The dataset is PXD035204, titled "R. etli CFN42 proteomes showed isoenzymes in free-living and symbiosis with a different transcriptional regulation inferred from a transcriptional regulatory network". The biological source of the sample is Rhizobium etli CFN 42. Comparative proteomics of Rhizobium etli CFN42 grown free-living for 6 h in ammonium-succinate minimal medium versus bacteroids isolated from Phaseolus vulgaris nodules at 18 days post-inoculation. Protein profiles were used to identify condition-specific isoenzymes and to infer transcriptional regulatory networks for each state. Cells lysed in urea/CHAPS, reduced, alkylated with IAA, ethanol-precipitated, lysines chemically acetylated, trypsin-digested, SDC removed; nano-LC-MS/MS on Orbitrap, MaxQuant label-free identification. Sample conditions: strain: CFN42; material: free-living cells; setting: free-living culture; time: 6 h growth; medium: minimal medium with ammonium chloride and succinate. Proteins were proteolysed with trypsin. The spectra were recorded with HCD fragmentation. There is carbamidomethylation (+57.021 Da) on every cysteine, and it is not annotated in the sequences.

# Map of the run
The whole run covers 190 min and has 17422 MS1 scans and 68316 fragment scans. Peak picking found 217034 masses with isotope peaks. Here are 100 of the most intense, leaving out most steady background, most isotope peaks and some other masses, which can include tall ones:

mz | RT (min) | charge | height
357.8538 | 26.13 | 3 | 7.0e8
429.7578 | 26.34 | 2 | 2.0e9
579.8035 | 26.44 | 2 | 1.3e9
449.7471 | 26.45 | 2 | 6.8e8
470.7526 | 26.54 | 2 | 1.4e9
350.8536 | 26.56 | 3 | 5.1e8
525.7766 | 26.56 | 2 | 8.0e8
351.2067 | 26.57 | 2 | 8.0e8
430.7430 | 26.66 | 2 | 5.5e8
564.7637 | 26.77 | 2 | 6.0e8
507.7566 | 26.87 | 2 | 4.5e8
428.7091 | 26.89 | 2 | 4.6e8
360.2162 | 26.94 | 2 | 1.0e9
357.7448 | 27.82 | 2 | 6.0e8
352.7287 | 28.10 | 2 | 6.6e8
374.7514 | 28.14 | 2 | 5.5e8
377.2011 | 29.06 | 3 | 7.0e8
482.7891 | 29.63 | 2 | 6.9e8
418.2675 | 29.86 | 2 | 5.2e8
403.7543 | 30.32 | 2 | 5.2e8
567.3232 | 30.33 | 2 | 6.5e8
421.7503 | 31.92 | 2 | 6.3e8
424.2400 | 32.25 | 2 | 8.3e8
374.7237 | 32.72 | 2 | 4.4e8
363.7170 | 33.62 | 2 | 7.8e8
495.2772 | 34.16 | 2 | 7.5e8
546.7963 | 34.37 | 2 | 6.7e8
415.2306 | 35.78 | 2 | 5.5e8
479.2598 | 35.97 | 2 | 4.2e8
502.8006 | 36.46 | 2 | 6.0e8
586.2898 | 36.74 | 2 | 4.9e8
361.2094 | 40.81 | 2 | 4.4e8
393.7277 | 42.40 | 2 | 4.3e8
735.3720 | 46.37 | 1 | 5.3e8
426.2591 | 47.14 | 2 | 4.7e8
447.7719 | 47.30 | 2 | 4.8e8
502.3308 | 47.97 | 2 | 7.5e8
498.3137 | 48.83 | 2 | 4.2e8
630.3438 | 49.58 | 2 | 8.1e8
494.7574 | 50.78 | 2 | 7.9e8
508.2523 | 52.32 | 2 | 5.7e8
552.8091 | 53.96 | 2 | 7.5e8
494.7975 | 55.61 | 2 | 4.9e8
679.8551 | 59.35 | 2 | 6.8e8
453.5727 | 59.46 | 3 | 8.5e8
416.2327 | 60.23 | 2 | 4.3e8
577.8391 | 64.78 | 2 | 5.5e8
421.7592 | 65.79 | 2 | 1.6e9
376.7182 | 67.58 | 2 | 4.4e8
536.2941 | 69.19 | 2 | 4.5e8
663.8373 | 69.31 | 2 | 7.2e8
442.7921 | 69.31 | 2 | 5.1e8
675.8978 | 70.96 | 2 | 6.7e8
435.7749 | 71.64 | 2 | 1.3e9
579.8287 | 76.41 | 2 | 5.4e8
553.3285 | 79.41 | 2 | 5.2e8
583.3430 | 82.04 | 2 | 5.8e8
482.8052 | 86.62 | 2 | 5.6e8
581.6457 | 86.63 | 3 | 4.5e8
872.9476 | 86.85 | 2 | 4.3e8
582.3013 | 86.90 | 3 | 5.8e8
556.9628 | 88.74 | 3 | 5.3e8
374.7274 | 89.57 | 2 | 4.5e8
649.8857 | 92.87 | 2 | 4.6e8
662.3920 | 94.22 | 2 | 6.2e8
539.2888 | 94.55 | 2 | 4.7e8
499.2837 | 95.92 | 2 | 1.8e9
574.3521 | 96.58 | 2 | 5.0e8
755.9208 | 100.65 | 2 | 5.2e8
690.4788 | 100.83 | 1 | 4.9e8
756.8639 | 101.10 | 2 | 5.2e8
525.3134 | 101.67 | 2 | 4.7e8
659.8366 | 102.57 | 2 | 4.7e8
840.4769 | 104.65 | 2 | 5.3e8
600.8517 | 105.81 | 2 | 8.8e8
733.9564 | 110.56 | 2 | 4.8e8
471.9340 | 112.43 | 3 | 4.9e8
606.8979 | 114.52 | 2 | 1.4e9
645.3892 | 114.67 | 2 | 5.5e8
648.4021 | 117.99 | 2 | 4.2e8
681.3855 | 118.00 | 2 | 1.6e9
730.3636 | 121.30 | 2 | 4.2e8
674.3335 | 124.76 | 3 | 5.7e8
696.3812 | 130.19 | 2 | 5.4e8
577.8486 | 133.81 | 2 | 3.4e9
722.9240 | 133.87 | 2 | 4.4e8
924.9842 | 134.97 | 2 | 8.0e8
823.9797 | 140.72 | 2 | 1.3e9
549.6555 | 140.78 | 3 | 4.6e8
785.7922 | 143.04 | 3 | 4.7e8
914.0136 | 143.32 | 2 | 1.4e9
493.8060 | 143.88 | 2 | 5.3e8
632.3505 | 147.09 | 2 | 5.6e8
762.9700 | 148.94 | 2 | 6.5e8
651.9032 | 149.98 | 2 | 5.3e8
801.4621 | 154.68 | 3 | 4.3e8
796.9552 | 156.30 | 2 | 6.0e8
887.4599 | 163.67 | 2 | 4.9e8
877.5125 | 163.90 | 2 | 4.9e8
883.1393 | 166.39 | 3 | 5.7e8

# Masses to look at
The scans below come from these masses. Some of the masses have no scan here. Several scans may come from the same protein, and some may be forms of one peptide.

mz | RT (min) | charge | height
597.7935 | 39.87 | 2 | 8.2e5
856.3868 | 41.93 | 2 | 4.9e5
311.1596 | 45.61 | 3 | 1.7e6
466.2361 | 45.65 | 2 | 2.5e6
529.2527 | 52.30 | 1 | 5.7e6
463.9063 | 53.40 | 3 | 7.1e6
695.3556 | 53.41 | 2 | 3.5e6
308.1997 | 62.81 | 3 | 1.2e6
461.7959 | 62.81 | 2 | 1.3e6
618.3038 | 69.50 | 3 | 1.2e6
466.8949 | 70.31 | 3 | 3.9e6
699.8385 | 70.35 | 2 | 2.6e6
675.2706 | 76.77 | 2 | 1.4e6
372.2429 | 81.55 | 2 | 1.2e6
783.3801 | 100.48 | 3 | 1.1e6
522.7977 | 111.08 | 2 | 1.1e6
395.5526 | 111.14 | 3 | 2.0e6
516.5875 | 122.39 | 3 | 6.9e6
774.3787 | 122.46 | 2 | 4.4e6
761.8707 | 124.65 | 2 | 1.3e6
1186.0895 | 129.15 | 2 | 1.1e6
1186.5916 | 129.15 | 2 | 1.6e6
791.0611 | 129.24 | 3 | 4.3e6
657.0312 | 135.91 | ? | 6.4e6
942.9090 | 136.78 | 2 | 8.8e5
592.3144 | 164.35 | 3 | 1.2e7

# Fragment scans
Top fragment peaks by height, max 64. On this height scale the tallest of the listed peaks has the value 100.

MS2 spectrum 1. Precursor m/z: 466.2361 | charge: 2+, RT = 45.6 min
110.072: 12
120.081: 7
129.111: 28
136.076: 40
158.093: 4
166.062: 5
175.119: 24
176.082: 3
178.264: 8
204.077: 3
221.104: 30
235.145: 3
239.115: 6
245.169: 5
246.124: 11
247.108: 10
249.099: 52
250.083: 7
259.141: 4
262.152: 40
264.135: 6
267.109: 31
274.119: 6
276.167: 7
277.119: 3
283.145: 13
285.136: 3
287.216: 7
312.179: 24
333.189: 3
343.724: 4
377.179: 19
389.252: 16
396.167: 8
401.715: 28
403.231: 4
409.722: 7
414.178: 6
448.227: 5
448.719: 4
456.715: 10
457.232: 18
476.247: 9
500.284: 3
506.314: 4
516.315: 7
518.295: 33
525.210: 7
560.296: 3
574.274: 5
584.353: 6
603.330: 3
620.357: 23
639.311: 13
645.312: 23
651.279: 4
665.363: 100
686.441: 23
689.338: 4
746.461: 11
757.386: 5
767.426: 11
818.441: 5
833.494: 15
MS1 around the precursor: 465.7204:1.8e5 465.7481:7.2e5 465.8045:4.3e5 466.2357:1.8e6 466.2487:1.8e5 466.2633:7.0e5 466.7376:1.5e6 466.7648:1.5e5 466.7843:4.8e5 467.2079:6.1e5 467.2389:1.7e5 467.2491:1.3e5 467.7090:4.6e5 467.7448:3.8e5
Annotated peaks: y1 +R = 175.12, y2 +T = 276.17, y3 +L = 389.25, y4 +E = 518.30, y5 +F = 665.36, y5^2+ = 333.19, y6^2+ +H = 401.72, b2 +EH = 267.11, b3 +F = 414.18, y1-NH3 = 158.09, y2-NH3 = 259.14, y4-H2O = 500.28, b2-H2O = 249.10, b3-H2O = 396.17, b4-H2O = 525.21, a2 = 239.12, parent-H2O^2+ = 457.23, internal FE = 277.12, internal HF = 285.14, H immonium = 110.07, F immonium = 120.08
Likeliest peptide: EHFELTR 99%
Source protein: Hypothetical conserved protein (RHE_CH01422, Q2KAB1)

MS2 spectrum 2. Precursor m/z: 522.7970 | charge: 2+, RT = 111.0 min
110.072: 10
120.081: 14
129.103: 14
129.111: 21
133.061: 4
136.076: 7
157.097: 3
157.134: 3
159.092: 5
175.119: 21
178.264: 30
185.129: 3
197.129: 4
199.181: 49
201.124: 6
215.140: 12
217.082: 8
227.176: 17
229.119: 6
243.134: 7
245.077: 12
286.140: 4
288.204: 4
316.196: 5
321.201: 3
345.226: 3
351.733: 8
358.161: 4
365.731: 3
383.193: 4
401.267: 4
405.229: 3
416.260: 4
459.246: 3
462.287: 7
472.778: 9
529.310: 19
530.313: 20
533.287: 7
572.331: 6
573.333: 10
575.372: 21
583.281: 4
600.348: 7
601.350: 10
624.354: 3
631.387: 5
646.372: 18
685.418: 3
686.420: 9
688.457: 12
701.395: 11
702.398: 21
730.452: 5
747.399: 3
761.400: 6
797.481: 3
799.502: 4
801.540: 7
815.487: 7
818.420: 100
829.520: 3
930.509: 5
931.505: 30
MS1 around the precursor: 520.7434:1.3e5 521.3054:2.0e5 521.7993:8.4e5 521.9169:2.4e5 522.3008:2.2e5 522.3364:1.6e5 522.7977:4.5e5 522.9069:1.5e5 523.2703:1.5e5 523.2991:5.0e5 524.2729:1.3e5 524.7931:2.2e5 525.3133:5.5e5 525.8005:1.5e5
Annotated peaks: y1 +R = 175.12, y3 +VM = 405.23, y4 +Q = 533.29, y5 +L = 646.37, y6 +D = 761.40, y7 +G = 818.42, y8 +L = 931.51, b2 +IL = 227.18, a2 = 199.18, internal LGD = 286.14
Likeliest peptide: ILGDLQVMR 99%
Source protein: HTH-type transcriptional regulator TtuA (RHE_CH01765, Q2K9C6)

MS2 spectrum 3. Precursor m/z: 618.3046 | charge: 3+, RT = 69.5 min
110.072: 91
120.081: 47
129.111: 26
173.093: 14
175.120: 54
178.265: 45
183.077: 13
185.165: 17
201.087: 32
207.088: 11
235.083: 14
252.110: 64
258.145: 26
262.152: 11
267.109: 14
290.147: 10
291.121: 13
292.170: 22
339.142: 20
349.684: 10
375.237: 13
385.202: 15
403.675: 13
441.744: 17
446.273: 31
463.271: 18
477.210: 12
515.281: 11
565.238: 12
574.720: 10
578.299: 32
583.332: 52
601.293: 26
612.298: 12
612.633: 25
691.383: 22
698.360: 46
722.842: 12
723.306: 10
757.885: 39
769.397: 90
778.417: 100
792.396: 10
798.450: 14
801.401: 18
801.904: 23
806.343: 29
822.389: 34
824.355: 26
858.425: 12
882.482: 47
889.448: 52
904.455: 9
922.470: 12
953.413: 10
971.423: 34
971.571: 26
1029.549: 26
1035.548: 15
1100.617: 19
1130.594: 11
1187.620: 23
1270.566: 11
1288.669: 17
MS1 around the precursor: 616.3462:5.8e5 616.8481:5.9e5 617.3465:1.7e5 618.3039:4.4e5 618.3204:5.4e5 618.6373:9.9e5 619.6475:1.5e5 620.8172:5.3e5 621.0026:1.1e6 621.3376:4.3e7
Annotated peaks: y1 +R = 175.12, y2 +S = 262.15, y3 +I = 375.24, y4 +A = 446.27, y5 +H = 583.33, y5^2+ = 292.17, y6 +D = 698.36, y6^2+ = 349.68, y7 +A = 769.40, y7^2+ = 385.20, y8 +L = 882.48, y8^2+ = 441.74, y9 +F = 1029.55, y9^2+ = 515.28, y10 +T = 1130.59, y11 +G = 1187.62, y12 +T = 1288.67, y14^2+ +PE = 757.89, y15^2+ +S = 801.40, y16^2+ +N = 858.43, b2 +HN = 252.11, b3 +S = 339.14, b5 +PE = 565.24, b7 +TG = 723.31, b8 +T = 824.36, b9 +F = 971.42, b12 +LAD = 1270.57, y15-H2O^2+ = 792.40, b2-NH3 = 235.08, b8-H2O = 806.34, b8-H2O^2+ = 403.68, b9-H2O = 953.41, b9-H2O^2+ = 477.21, parent-H2O^3+ = 612.30, parent-NH3^3+ = 612.63, H immonium = 110.07, F immonium = 120.08, y15^2+ M+1 = 801.90
Likeliest peptide: HNSPETGTFLADHAISR 99%
Source protein: 3'(2'),5'-bisphosphate nucleotidase CysQ (pssB, Q2K4Z6)

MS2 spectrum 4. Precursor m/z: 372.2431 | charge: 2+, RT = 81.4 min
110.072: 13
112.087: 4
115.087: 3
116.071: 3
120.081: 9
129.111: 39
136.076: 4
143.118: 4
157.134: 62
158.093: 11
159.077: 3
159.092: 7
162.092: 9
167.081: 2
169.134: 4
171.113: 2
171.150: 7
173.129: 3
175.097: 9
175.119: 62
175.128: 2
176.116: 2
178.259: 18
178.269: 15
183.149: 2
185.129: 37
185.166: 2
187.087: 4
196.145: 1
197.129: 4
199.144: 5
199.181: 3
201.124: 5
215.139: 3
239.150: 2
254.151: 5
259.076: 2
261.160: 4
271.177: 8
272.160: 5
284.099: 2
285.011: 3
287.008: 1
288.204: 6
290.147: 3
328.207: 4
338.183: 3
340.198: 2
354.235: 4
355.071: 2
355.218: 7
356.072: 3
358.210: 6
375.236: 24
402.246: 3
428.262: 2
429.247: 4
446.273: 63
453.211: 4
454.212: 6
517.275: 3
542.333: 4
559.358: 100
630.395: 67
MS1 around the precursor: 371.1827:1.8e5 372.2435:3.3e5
Annotated peaks: y1 +R = 175.12, y2 +L = 288.20, y3 +S = 375.24, y4 +A = 446.27, y5 +L = 559.36, y6 +A = 630.40, b2 +LA = 185.13, y1-NH3 = 158.09, y2-NH3 = 271.18, y3-NH3 = 358.21, y4-H2O = 428.26, y4-NH3 = 429.25, y5-NH3 = 542.33, a2 = 157.13, internal AS = 159.08, internal SL-CO = 173.13, internal SL = 201.12, internal LAS-H2O = 254.15, internal LAS = 272.16, R-NH3 immonium = 112.09
Likeliest peptide: LALASLR 99%
Source protein: 3'(2'),5'-bisphosphate nucleotidase CysQ (pssB, Q2K4Z6)

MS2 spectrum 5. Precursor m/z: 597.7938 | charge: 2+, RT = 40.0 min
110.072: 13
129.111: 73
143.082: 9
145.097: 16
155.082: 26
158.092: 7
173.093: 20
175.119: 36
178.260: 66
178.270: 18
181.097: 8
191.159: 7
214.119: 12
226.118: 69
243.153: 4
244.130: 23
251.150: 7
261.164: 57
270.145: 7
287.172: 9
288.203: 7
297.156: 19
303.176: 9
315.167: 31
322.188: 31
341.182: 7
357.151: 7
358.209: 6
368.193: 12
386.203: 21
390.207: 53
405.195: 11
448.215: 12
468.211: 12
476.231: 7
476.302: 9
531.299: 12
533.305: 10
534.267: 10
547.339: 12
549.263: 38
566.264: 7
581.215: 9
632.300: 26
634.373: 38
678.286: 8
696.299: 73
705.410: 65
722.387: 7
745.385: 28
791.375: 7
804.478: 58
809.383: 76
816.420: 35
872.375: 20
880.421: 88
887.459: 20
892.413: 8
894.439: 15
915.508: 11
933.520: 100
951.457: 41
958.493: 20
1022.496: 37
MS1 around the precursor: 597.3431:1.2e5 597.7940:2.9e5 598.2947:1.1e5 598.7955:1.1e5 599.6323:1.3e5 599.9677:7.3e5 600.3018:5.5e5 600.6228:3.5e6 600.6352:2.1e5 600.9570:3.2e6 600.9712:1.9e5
Annotated peaks: y1 +R = 175.12, y4 +GTD = 448.22, y5 +T = 549.26, y6 +M(+15.99) = 696.30, y7 +I = 809.38, y7^2+ = 405.20, y8 +A = 880.42, y9 +A = 951.46, y9^2+ = 476.23, y10 +A = 1022.50, b2 +AT = 173.09, b3 +A = 244.13, b4 +A = 315.17, b5 +A = 386.20, y1-NH3 = 158.09, y6-CH4SO = 632.30, y6-H2O = 678.29, y7-CH4SO = 745.39, y7-H2O = 791.38, y8-CH4SO = 816.42, y9-CH4SO = 887.46, y10-CH4SO = 958.49, b2-H2O = 155.08, b3-H2O = 226.12, b4-H2O = 297.16, b5-H2O = 368.19, a2 = 145.10, a4 = 287.17, a5 = 358.21, internal AA = 143.08, internal AAA = 214.12
Likeliest peptide: ATAAAIM(+15.99)TGTDR 99%
Source protein: Microcystinase C (RHE_CH04060, Q2K2Y2)

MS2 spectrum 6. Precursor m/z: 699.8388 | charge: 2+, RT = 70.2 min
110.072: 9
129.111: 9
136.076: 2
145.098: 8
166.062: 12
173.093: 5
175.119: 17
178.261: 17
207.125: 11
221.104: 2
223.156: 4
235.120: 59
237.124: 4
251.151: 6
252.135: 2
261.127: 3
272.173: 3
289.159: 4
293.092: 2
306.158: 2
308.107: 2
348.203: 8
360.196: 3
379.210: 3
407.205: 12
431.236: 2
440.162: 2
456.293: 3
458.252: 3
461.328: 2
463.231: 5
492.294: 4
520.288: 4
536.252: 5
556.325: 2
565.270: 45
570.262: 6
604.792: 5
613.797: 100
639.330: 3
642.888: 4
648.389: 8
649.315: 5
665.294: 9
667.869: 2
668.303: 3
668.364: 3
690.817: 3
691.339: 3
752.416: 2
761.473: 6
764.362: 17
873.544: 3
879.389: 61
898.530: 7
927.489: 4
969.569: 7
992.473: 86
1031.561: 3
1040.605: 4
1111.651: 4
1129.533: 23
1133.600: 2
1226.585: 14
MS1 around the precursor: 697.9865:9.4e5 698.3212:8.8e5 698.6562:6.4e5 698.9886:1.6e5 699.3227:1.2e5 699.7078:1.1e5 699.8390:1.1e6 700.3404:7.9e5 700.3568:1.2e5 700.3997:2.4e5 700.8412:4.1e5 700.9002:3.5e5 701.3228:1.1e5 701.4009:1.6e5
Annotated peaks: y1 +R = 175.12, y2 +M = 306.16, y4 +ET = 536.25, y5 +E = 665.29, y6 +V = 764.36, y7 +D = 879.39, y9 +HI = 1129.53, y9^2+ = 565.27, y10 +P = 1226.59, y10^2+ = 613.80, y11^2+ +A = 649.32, b2 +TA = 173.09, b4 +PH = 407.21, b5 +I = 520.29, b9 = 992.47, y10-H2O^2+ = 604.79, b3-H2O = 252.14, a2 = 145.10, a4 = 379.21, a5 = 492.29, internal PH-CO = 207.13, internal HI-CO = 223.16, internal PH = 235.12, internal HI = 251.15, internal PHI = 348.20, internal PHID = 463.23, internal PHIDVE = 691.34, H immonium = 110.07
Likeliest peptide: TAPHIDVEETMR 99%
Source protein: Microcystinase C (RHE_CH04060, Q2K2Y2)

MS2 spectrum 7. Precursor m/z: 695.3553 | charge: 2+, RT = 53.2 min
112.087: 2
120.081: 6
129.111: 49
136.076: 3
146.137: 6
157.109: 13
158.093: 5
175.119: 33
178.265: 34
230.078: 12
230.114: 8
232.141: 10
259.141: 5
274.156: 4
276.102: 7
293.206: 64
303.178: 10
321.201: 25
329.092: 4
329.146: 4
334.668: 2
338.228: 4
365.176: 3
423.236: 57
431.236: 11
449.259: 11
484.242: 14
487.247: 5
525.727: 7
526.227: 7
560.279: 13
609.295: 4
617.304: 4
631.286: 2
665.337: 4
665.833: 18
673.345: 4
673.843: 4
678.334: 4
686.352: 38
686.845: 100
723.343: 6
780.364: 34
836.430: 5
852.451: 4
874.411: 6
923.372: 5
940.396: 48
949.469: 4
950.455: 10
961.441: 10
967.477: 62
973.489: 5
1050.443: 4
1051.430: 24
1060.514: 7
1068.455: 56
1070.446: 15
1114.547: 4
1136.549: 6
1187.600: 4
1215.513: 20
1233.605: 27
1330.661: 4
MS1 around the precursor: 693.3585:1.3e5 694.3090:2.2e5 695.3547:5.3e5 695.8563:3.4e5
Annotated peaks: y1 +R = 175.12, y3 +FT = 423.24, y5 +AD = 609.30, y7 +NI = 836.43, y8 +H = 973.49, y8^2+ = 487.25, y9 +Y = 1136.55, y10 +P = 1233.61, y10^2+ = 617.30, b5^2+ = 334.67, b7 +IA = 852.45, b8 +D = 967.48, b8^2+ = 484.24, b9 +F = 1114.55, y1-H2O = 157.11, y1-NH3 = 158.09, y2-NH3 = 259.14, b8-H2O = 949.47, b8-NH3 = 950.46, parent-H2O^2+ = 686.35, parent-NH3^2+ = 686.85, R-NH3 immonium = 112.09, F immonium = 120.08, Y immonium = 136.08
Likeliest peptide: RPYHNIADFTR 99%
Source protein: Microcystinase C (RHE_CH04060, Q2K2Y2)

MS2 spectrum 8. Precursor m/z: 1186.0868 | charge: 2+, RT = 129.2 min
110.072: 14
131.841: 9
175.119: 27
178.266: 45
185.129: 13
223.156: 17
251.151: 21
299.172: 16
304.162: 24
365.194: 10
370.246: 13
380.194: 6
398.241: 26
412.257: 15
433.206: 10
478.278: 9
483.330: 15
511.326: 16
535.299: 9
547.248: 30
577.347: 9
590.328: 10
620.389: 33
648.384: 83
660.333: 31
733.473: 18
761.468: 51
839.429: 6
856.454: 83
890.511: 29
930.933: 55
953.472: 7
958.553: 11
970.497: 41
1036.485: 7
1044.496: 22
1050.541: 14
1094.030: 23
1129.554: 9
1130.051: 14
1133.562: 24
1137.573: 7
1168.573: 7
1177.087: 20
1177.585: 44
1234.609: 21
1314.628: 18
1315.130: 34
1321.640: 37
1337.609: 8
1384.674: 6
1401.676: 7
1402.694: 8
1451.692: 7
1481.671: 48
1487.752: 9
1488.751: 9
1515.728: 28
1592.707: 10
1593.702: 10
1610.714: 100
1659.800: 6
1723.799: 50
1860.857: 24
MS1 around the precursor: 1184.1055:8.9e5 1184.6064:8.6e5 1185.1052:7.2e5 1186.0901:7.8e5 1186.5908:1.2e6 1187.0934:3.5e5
Annotated peaks: y1 +R = 175.12, y2 +E = 304.16, y3 +E = 433.21, y4 +N = 547.25, y5 +L = 660.33, y7 +PV = 856.45, y8 +N = 970.50, y9 +Y = 1133.56, y10 +T = 1234.61, y11 +S = 1321.64, y12 +C = 1481.67, y13 +E = 1610.71, y14 +I = 1723.80, y15 +H = 1860.86, y15^2+ = 930.93, y18^2+ +GGI = 1044.50, y19^2+ +V = 1094.03, y20^2+ +A = 1129.55, b2 +IA = 185.13, b5 +VGG = 398.24, b6 +I = 511.33, b7 +H = 648.38, b8 +I = 761.47, b9 +E = 890.51, b10 +C = 1050.54, b11 +S = 1137.57, b13 +TY = 1401.68, b14 +N = 1515.73, y7-NH3 = 839.43, y8-NH3 = 953.47, y13-H2O = 1592.71, y13-NH3 = 1593.70, a5 = 370.25, a6 = 483.33, a7 = 620.39, a8 = 733.47, parent-H2O^2+ = 1177.09, parent-NH3^2+ = 1177.59, internal IH-CO = 223.16, internal IH = 251.15, internal GGIH = 365.19, internal HIE = 380.19, H immonium = 110.07, y20^2+ M+1 = 1130.05
Likeliest peptide: IAVGGIHIECSTYNPVLNEER 99%
Source protein: Microcystinase C (RHE_CH04060, Q2K2Y2)

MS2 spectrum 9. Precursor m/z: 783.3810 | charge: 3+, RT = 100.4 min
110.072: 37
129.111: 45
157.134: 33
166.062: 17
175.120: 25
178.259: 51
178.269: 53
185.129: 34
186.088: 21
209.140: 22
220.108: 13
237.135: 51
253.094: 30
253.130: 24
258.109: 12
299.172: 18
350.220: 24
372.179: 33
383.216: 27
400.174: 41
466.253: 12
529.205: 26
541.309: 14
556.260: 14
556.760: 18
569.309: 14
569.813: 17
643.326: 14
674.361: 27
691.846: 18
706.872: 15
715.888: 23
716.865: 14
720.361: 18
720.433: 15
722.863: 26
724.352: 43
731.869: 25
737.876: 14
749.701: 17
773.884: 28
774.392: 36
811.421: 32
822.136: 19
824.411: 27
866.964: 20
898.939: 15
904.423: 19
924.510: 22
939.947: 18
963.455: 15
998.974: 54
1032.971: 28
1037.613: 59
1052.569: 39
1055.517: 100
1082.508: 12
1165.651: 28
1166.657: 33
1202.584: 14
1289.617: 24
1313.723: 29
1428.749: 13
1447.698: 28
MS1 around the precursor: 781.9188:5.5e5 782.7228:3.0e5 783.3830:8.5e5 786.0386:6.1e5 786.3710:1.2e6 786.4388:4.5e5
Annotated peaks: y1 +R = 175.12, y6 = 674.36, y7 +H = 811.42, y8 +L = 924.51, y10 +YD = 1202.58, y11 +S = 1289.62, y13 +SA = 1447.70, y13^2+ = 724.35, y14^2+ +V = 773.88, y15^2+ +T = 824.41, y16^2+ +C = 904.42, y17^2+ +A = 939.95, y19^2+ +GE = 1032.97, y20^2+ +V = 1082.51, b2 +AL = 185.13, a2 = 157.13, internal GEA = 258.11, H immonium = 110.07, y14^2+ M+1 = 774.39
Likeliest peptide: ALVGEACTVSASYDLHGNVTQR 99%
Source protein: Microcystinase C (RHE_CH04060, Q2K2Y2)

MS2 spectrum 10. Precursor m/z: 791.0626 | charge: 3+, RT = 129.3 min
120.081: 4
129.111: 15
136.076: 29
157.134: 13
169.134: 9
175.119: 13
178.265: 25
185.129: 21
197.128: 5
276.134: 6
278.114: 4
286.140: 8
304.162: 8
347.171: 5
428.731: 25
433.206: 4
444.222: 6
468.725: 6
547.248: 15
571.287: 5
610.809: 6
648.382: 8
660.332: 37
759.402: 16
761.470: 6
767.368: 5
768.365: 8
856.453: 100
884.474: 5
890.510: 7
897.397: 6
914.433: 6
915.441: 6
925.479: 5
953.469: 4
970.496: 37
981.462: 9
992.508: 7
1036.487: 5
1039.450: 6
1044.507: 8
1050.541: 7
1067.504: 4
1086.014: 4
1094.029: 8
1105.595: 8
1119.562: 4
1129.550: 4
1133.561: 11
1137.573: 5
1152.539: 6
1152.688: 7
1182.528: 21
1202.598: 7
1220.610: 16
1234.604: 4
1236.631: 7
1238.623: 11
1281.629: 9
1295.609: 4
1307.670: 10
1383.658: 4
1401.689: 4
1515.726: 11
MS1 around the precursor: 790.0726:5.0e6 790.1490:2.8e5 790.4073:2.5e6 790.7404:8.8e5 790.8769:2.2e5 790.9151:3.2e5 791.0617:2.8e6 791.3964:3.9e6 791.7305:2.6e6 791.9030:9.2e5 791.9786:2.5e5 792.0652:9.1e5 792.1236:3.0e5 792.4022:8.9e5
The same neutral mass as scan 8, at another charge and at about the same time. Recurring here: that scan's y4, y5, y7, y8, y9, y10, y19^2+ and y20^2+.
Annotated peaks: y1 +R = 175.12, y2 +E = 304.16, y3 +E = 433.21, y4 +N = 547.25, y5 +L = 660.33, y6 +V = 759.40, y7 +P = 856.45, y7^2+ = 428.73, y8 +N = 970.50, y9 +Y = 1133.56, y10 +T = 1234.60, y19^2+ = 1094.03, y20^2+ +A = 1129.55, b2 +IA = 185.13, b7 = 648.38, b8 +I = 761.47, b9 +E = 890.51, b10 +C = 1050.54, b11 +S = 1137.57, b12 +T = 1238.62, b13 +Y = 1401.69, b14 +N = 1515.73, y8-NH3 = 953.47, b11-H2O = 1119.56, b12-H2O = 1220.61, b12-H2O^2+ = 610.81, a2 = 157.13, internal PV-CO = 169.13, internal PV = 197.13, internal YN = 278.11, Y immonium = 136.08
Likeliest peptide: IAVGGIHIECSTYNPVLNEER 99%
Source protein: Microcystinase C (RHE_CH04060, Q2K2Y2)

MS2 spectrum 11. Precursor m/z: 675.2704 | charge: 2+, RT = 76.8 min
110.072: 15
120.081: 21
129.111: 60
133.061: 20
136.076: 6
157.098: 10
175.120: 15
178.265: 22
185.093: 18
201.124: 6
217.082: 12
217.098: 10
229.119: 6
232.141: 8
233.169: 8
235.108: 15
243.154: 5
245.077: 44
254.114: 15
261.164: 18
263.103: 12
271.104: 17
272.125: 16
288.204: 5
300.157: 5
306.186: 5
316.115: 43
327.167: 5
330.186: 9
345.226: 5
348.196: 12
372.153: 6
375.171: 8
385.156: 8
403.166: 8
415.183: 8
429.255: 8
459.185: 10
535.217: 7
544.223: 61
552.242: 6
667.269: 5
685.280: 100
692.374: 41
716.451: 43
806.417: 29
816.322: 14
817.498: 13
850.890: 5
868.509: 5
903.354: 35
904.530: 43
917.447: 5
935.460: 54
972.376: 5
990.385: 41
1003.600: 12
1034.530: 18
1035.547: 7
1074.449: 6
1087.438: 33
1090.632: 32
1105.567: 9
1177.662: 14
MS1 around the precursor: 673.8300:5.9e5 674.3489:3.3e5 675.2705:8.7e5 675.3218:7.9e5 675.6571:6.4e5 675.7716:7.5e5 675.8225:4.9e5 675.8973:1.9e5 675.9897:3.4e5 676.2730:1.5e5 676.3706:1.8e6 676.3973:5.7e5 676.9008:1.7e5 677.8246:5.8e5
Annotated peaks: y2 +HD = 271.10, y3 +T = 372.15, y4 +S = 459.19, y6 +PE = 685.28, y7 +M = 816.32, y8 +S = 903.35, y9 +S = 990.39, y10 +P = 1087.44, y10^2+ = 544.22, b2 +FD = 263.10, y6-H2O = 667.27, y9-H2O = 972.38, y10-H2O^2+ = 535.22, a2 = 235.11, internal PSS-H2O = 254.11, internal PSS = 272.13, internal PSSM = 403.17, internal PESTH = 552.24, H immonium = 110.07, F immonium = 120.08
Likeliest peptide: FDPSSMPESTHD 99%
Source protein: Aspartate/glutamate leucyltransferase (bpt, Q2KA31)
Likely co-fragmented peptide: DEAVENPSYIGR, 2+, precursor 675.32. Ions: y1 = 175.12, y2 = 232.14, b2 = 245.08, b3 = 316.12, y3 = 345.23, b4 = 415.18, y6 = 692.37, y7 = 806.42, y8 = 935.46, y9 = 1034.53, y10 = 1105.57

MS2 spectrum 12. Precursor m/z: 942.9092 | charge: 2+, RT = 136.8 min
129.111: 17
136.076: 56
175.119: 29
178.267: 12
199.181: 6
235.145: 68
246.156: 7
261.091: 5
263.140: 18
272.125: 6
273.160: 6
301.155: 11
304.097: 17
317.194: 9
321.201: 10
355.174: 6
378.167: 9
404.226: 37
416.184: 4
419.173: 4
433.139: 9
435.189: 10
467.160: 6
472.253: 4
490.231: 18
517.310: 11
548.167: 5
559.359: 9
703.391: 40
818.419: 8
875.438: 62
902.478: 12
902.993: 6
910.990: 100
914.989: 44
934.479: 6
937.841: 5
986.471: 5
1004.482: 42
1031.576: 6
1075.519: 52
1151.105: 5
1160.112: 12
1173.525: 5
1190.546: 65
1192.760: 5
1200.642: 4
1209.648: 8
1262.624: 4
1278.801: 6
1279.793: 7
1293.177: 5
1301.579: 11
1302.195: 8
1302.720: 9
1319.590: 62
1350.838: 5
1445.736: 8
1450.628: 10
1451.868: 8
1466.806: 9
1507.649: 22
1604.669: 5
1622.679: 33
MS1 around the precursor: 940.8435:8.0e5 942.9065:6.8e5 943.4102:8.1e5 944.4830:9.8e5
Annotated peaks: y1 +R = 175.12, y2 +A = 246.16, y3 +A = 317.19, y4 +S = 404.23, y5 +I = 517.31, y6 +W = 703.39, y7 +D = 818.42, y8 +G = 875.44, y9 +E = 1004.48, y10 +A = 1075.52, y11 +D = 1190.55, y12 +E = 1319.59, y13 +M = 1450.63, y14 +G = 1507.65, y15 +D = 1622.68, b2 +YV = 263.14, b3 +D = 378.17, b4 +G = 435.19, y9-H2O = 986.47, y11-NH3 = 1173.53, y12-H2O = 1301.58, y15-H2O = 1604.67, a2 = 235.15, internal ME = 261.09, internal VDG = 272.13, internal DGM = 304.10, internal DGME = 433.14, Y immonium = 136.08
Likeliest peptide: YVDGMEDAEGDWISAAR 99%
Source protein: Microcystinase C (RHE_CH04060, Q2K2Y2)

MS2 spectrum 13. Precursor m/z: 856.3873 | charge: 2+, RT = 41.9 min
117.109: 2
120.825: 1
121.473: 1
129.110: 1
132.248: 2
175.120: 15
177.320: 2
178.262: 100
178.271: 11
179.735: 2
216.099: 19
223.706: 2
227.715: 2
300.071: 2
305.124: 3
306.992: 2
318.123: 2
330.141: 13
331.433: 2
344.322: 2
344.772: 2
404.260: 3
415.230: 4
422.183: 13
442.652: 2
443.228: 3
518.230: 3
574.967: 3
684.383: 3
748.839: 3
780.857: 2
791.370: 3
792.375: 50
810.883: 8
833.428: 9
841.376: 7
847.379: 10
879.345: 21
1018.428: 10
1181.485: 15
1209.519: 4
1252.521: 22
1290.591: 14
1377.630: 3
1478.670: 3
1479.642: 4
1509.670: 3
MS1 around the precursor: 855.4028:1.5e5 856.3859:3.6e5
Annotated peaks: y1 +R = 175.12, y3 +SC = 422.18, y7 = 879.35, y8^2+ +R = 518.23, y12^2+ = 748.84, b2 +SQ = 216.10, b3 +N = 330.14, b4 +I = 443.23, b7 +AYR = 833.43, b11 = 1290.59, b12 +S = 1377.63, y2-NH3 = 318.12, y8-NH3 = 1018.43, y9-NH3 = 1181.49, y10-NH3 = 1252.52, y12-H2O = 1478.67, y12-NH3 = 1479.64, a4 = 415.23, parent-H2O^2+ = 847.38
Likeliest peptide: SQNIAYRPACESCR 99%
Source protein: Aspartate/glutamate leucyltransferase (bpt, Q2KA31)

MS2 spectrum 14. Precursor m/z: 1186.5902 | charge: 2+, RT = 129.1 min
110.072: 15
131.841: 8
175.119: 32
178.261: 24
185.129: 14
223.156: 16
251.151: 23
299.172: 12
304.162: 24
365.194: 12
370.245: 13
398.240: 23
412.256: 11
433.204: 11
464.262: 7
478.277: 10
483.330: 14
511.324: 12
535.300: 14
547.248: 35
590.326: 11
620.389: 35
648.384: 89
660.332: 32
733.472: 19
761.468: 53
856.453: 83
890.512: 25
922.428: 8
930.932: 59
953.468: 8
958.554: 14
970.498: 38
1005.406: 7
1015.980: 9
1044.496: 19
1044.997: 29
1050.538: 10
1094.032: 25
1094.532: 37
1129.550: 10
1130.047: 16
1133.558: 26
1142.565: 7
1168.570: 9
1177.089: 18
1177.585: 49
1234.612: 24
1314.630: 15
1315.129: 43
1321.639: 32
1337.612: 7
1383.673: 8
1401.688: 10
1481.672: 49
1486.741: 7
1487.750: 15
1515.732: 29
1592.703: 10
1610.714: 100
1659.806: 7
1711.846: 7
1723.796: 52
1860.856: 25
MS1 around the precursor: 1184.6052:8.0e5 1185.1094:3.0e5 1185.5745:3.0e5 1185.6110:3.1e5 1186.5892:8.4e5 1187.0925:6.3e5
Annotated peaks: y1 +R = 175.12, y2 +E = 304.16, y3 +E = 433.20, y4 +N = 547.25, y5 +L = 660.33, y7 +PV = 856.45, y8 +N = 970.50, y9 +Y = 1133.56, y10 +T = 1234.61, y11 +S = 1321.64, y12 +C = 1481.67, y13 +E = 1610.71, y14 +I = 1723.80, y15 +H = 1860.86, y15^2+ = 930.93, y17^2+ +GI = 1015.98, y18^2+ +G = 1044.50, y19^2+ +V = 1094.03, y20^2+ +A = 1129.55, b2 +IA = 185.13, b5 +VGG = 398.24, b6 +I = 511.32, b7 +H = 648.38, b8 +I = 761.47, b9 +E = 890.51, b10 +C = 1050.54, b13 +STY = 1401.69, b14 +N = 1515.73, b16 +PV = 1711.85, y8-NH3 = 953.47, y13-H2O = 1592.70, b13-H2O = 1383.67, a5 = 370.25, a6 = 483.33, a7 = 620.39, a8 = 733.47, parent-H2O^2+ = 1177.09, parent-NH3^2+ = 1177.59, internal IH-CO = 223.16, internal IH = 251.15, internal GGIH = 365.19, H immonium = 110.07, y18^2+ M+1 = 1045.00, y19^2+ M+1 = 1094.53, y20^2+ M+1 = 1130.05
Likeliest peptide: IAVGGIHIECSTYNPVLNEER isolated at M+1 99%
Source protein: Microcystinase C (RHE_CH04060, Q2K2Y2)

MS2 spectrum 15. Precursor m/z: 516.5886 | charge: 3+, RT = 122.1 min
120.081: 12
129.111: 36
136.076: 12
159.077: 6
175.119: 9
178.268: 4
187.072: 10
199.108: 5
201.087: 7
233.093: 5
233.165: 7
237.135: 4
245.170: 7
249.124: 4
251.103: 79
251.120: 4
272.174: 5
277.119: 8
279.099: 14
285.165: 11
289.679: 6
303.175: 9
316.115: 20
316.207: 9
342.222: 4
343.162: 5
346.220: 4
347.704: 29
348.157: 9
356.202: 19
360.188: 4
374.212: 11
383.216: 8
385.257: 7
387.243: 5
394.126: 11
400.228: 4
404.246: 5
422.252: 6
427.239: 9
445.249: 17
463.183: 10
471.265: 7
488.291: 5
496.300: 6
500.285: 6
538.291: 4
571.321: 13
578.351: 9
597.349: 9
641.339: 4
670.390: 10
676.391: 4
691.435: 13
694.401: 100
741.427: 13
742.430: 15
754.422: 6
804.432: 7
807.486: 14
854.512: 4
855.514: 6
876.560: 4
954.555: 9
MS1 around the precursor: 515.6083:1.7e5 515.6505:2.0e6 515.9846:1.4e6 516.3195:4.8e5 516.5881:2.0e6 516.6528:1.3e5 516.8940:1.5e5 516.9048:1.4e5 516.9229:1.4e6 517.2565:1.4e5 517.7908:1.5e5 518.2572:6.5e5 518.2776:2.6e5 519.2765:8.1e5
Annotated peaks: y1 +R = 175.12, y3 +HA = 383.22, y4 +I = 496.30, y5 +T = 597.35, y6 +P = 694.40, y6^2+ = 347.70, y7 +L = 807.49, y7^2+ = 404.25, y8 +F = 954.56, b2 +DY = 279.10, b3 +D = 394.13, y6-H2O = 676.39, a2 = 251.10, internal DA-CO = 159.08, internal DA = 187.07, internal PT = 199.11, internal AE = 201.09, internal EF-CO = 249.12, internal EF = 277.12, internal DAE = 316.12, internal AEF = 348.16, internal DAEF = 463.18, F immonium = 120.08, Y immonium = 136.08
Likeliest peptide: DYDAEFLPTIHAR 99%
Source protein: Microcystinase C (RHE_CH04060, Q2K2Y2)

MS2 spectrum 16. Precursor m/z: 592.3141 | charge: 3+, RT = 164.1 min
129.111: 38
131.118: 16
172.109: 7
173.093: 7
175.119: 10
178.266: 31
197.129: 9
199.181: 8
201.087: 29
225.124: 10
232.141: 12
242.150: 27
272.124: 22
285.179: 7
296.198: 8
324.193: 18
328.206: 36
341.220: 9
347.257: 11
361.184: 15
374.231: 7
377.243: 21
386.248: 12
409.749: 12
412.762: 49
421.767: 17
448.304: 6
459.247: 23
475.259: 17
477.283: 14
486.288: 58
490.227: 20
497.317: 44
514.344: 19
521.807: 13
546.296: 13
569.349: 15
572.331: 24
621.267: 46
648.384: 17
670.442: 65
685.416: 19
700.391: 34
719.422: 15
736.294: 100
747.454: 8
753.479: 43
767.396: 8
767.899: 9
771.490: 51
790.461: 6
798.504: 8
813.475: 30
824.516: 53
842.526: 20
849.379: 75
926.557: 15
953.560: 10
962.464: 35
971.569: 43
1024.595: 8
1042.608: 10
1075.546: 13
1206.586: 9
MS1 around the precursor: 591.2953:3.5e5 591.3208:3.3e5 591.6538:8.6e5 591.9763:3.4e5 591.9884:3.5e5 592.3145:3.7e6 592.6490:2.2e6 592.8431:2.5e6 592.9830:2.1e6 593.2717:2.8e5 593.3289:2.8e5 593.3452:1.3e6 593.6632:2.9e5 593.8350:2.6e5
Annotated peaks: nothing assigned
Likeliest peptide: unidentified

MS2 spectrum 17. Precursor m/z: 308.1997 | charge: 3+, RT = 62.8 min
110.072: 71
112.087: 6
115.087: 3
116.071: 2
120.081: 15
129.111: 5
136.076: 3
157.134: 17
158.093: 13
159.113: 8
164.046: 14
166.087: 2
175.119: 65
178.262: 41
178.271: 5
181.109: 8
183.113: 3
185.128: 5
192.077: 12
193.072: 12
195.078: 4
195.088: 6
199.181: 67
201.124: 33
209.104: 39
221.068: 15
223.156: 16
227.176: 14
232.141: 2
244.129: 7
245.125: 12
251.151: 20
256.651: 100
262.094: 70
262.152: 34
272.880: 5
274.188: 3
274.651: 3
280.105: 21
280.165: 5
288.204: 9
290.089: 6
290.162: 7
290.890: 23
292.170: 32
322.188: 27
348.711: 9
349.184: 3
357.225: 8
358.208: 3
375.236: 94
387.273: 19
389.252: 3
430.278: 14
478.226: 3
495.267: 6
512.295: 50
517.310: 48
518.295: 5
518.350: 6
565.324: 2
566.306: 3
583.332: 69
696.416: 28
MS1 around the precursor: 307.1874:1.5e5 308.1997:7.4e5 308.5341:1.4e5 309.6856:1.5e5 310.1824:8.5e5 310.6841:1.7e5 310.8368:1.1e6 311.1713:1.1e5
Annotated peaks: y1 +R = 175.12, y2 +S = 262.15, y3 +L = 375.24, y4 +H = 512.30, y4^2+ = 256.65, y5 +A = 583.33, y5^2+ = 292.17, y6 +L = 696.42, y6^2+ = 348.71, b2 +II = 227.18, y1-NH3 = 158.09, y2-NH3 = 245.13, y3-H2O = 357.23, y3-NH3 = 358.21, y4-NH3 = 495.27, y5-H2O = 565.32, y5-NH3 = 566.31, a2 = 199.18, internal LA-CO = 157.13, internal AH-CO = 181.11, internal LS-H2O = 183.11, internal LA = 185.13, internal LS = 201.12, internal AH = 209.10, internal HL-CO = 223.16, internal HL = 251.15, internal LAH = 322.19, H immonium = 110.07, R-NH3 immonium = 112.09
Likeliest peptide: IILAHLSR 99%
Source protein: 3'(2'),5'-bisphosphate nucleotidase CysQ (pssB, Q2K4Z6)

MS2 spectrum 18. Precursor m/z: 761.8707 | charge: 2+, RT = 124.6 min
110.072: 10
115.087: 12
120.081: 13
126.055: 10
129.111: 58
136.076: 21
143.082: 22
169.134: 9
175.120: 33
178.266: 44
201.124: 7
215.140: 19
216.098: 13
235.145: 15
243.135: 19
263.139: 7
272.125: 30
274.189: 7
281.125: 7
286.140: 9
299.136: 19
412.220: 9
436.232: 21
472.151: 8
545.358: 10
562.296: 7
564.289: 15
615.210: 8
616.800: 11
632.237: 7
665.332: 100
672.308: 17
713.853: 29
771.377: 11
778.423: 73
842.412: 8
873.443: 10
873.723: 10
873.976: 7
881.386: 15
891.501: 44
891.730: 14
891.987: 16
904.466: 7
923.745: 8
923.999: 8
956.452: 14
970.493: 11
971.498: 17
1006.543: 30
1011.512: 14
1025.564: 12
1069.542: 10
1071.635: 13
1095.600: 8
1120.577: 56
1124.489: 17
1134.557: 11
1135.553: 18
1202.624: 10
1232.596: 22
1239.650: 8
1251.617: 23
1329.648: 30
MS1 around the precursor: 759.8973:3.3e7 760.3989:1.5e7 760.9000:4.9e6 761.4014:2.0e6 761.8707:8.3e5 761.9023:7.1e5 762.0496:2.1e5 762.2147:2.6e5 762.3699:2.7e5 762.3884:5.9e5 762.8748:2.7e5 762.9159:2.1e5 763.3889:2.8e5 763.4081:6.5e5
Annotated peaks: y1 +R = 175.12, y4 +GGF = 436.23, y5 +Q = 564.29, y6 +T = 665.33, y7 +L = 778.42, y8 +I = 891.50, y9 +D = 1006.54, y10 +N = 1120.58, y11 +M = 1251.62, b2 +AA = 143.08, b3 +E = 272.13, b6 +MND = 632.24, b6-NH3 = 615.21, a2 = 115.09, internal LT = 215.14, F immonium = 120.08
Likeliest peptide: AAEMNDILTQGGFR 99%
Source protein: Aspartate/glutamate leucyltransferase (bpt, Q2KA31)
Likely co-fragmented peptide: IEETLENGSAGLLNAVSGTHDR, 3+, precursor 761.71. Ions: b2 = 243.14, y6 = 672.31, y7 = 771.38, y8 = 842.41, y9 = 956.45, y10 = 1069.54, y12 = 1239.65

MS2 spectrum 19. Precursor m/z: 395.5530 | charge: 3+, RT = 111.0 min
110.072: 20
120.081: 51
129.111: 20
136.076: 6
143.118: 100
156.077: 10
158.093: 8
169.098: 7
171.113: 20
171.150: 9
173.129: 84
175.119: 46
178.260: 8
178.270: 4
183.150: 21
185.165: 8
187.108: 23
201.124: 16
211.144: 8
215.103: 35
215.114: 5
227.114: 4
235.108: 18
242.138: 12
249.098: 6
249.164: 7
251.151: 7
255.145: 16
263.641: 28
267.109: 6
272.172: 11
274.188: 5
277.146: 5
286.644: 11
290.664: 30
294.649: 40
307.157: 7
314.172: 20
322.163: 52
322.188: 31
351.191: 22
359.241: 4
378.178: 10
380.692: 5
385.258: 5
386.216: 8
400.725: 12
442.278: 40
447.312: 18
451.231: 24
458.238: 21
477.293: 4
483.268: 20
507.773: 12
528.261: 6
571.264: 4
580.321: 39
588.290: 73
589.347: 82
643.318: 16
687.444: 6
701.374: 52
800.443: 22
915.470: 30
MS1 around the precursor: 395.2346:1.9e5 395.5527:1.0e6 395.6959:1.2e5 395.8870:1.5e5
Annotated peaks: y1 +R = 175.12, y2 +F = 322.19, y3 +E = 451.23, y4 +H = 588.29, y4^2+ = 294.65, y5 +L = 701.37, y5^2+ = 351.19, y6 +V = 800.44, y6^2+ = 400.73, y7 +D = 915.47, y7^2+ = 458.24, y8^2+ +V = 507.77, b2 +AV = 171.11, y1-NH3 = 158.09, y4-NH3 = 571.26, a2 = 143.12, internal VD-CO = 187.11, internal VD = 215.10, internal HE-H2O = 249.10, internal LH = 251.15, internal HE = 267.11, internal VVD = 314.17, H immonium = 110.07, F immonium = 120.08
Likeliest peptide: AVVDVLHEFR 99%
Source protein: HTH-type transcriptional regulator TtuA (RHE_CH01765, Q2K9C6)

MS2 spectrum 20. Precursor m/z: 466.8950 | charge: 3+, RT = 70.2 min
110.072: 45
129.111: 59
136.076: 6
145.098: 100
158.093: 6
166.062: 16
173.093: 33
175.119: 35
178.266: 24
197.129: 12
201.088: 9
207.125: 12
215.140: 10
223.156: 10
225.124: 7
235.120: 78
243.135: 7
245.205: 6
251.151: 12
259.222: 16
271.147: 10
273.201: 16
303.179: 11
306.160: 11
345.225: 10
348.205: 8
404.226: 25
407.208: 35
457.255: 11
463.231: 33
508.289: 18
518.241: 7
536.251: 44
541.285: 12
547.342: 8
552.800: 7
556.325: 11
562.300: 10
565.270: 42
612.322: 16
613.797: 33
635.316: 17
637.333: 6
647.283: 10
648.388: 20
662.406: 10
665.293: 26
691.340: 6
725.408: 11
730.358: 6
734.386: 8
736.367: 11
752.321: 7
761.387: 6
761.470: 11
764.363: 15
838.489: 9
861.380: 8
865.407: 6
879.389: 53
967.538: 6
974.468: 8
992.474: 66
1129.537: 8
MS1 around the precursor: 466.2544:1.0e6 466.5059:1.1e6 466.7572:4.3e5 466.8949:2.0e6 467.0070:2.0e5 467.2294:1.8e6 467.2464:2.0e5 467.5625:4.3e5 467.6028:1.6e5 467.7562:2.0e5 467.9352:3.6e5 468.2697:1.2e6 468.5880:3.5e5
The same neutral mass as scan 6, at another charge and at about the same time. Recurring here: scan 6's y2, y4, y5, y6, y7, y9, y9^2+ and y10^2+.
Annotated peaks: y1 +R = 175.12, y2 +M = 306.16, y4 +ET = 536.25, y5 +E = 665.29, y6 +V = 764.36, y7 +D = 879.39, y9 +HI = 1129.54, y9^2+ = 565.27, y10^2+ +P = 613.80, b2 +TA = 173.09, b4 +PH = 407.21, b6 +ID = 635.32, b7 +V = 734.39, b9 +EE = 992.47, y1-NH3 = 158.09, y4-H2O = 518.24, y5-H2O = 647.28, y7-H2O = 861.38, b9-H2O = 974.47, a2 = 145.10, internal PH-CO = 207.13, internal HI-CO = 223.16, internal PH = 235.12, internal HI = 251.15, internal PHI = 348.21, internal PHID = 463.23, internal PHIDV = 562.30, internal PHIDVE = 691.34, H immonium = 110.07
Likeliest peptide: TAPHIDVEETMR 99%
Source protein: Microcystinase C (RHE_CH04060, Q2K2Y2)

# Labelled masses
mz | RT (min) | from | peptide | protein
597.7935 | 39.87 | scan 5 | ATAAAIM(+15.99)TGTDR | Microcystinase C (Q2K2Y2)
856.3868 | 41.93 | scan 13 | SQNIAYRPACESCR | bpt
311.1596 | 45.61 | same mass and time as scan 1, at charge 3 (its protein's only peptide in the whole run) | EHFELTR | Hypothetical conserved protein (Q2KAB1) (rests on one peptide)
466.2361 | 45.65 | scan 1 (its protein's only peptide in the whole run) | EHFELTR | Hypothetical conserved protein (Q2KAB1) (rests on one peptide)
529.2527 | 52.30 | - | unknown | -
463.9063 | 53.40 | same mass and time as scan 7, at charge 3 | RPYHNIADFTR | Microcystinase C (Q2K2Y2)
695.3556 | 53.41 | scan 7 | RPYHNIADFTR | Microcystinase C (Q2K2Y2)
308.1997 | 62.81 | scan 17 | IILAHLSR | pssB
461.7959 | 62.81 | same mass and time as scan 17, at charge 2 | IILAHLSR | pssB
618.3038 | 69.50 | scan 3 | HNSPETGTFLADHAISR | pssB
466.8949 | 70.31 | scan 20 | TAPHIDVEETMR | Microcystinase C (Q2K2Y2)
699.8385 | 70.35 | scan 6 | TAPHIDVEETMR | Microcystinase C (Q2K2Y2)
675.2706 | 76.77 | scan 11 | FDPSSMPESTHD | bpt
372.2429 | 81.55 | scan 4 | LALASLR | pssB
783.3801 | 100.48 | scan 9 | ALVGEACTVSASYDLHGNVTQR | Microcystinase C (Q2K2Y2)
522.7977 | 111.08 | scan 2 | ILGDLQVMR | HTH-type transcriptional regulator TtuA (Q2K9C6)
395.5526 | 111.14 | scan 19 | AVVDVLHEFR | HTH-type transcriptional regulator TtuA (Q2K9C6)
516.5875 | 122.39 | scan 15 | DYDAEFLPTIHAR | Microcystinase C (Q2K2Y2)
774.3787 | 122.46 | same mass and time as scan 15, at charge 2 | DYDAEFLPTIHAR | Microcystinase C (Q2K2Y2)
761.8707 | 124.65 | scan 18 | AAEMNDILTQGGFR | bpt
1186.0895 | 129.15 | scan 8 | IAVGGIHIECSTYNPVLNEER | Microcystinase C (Q2K2Y2)
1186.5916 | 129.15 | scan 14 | IAVGGIHIECSTYNPVLNEER isolated at M+1 | Microcystinase C (Q2K2Y2)
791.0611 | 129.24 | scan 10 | IAVGGIHIECSTYNPVLNEER | Microcystinase C (Q2K2Y2)
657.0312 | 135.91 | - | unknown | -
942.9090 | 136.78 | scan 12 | YVDGMEDAEGDWISAAR | Microcystinase C (Q2K2Y2)
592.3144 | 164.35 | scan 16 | unknown | -

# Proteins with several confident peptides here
- Scans 2 and 19: 2 peptides of HTH-type transcriptional regulator TtuA (RHE_CH01765, Q2K9C6). These scans cover residues 76-84 and 110-119 of its 322 residues.
- Scans 3, 4 and 17: 3 peptides of 3'(2'),5'-bisphosphate nucleotidase CysQ (pssB, Q2K4Z6). These scans cover residues 45-52 and 157-180 of its 265 residues.
- Scans 5, 6, 7, 8, 9, 10, 12, 14, 15 and 20: 7 peptides of Microcystinase C (RHE_CH04060, Q2K2Y2). These scans cover residues 3-23, 44-56, 97-135, 148-159, 231-242 and 394-404 of its 480 residues.
- Scans 11, 13 and 18: 3 peptides of Aspartate/glutamate leucyltransferase (bpt, Q2KA31). These scans cover residues 39-52, 54-67 and 247-258 of its 258 residues.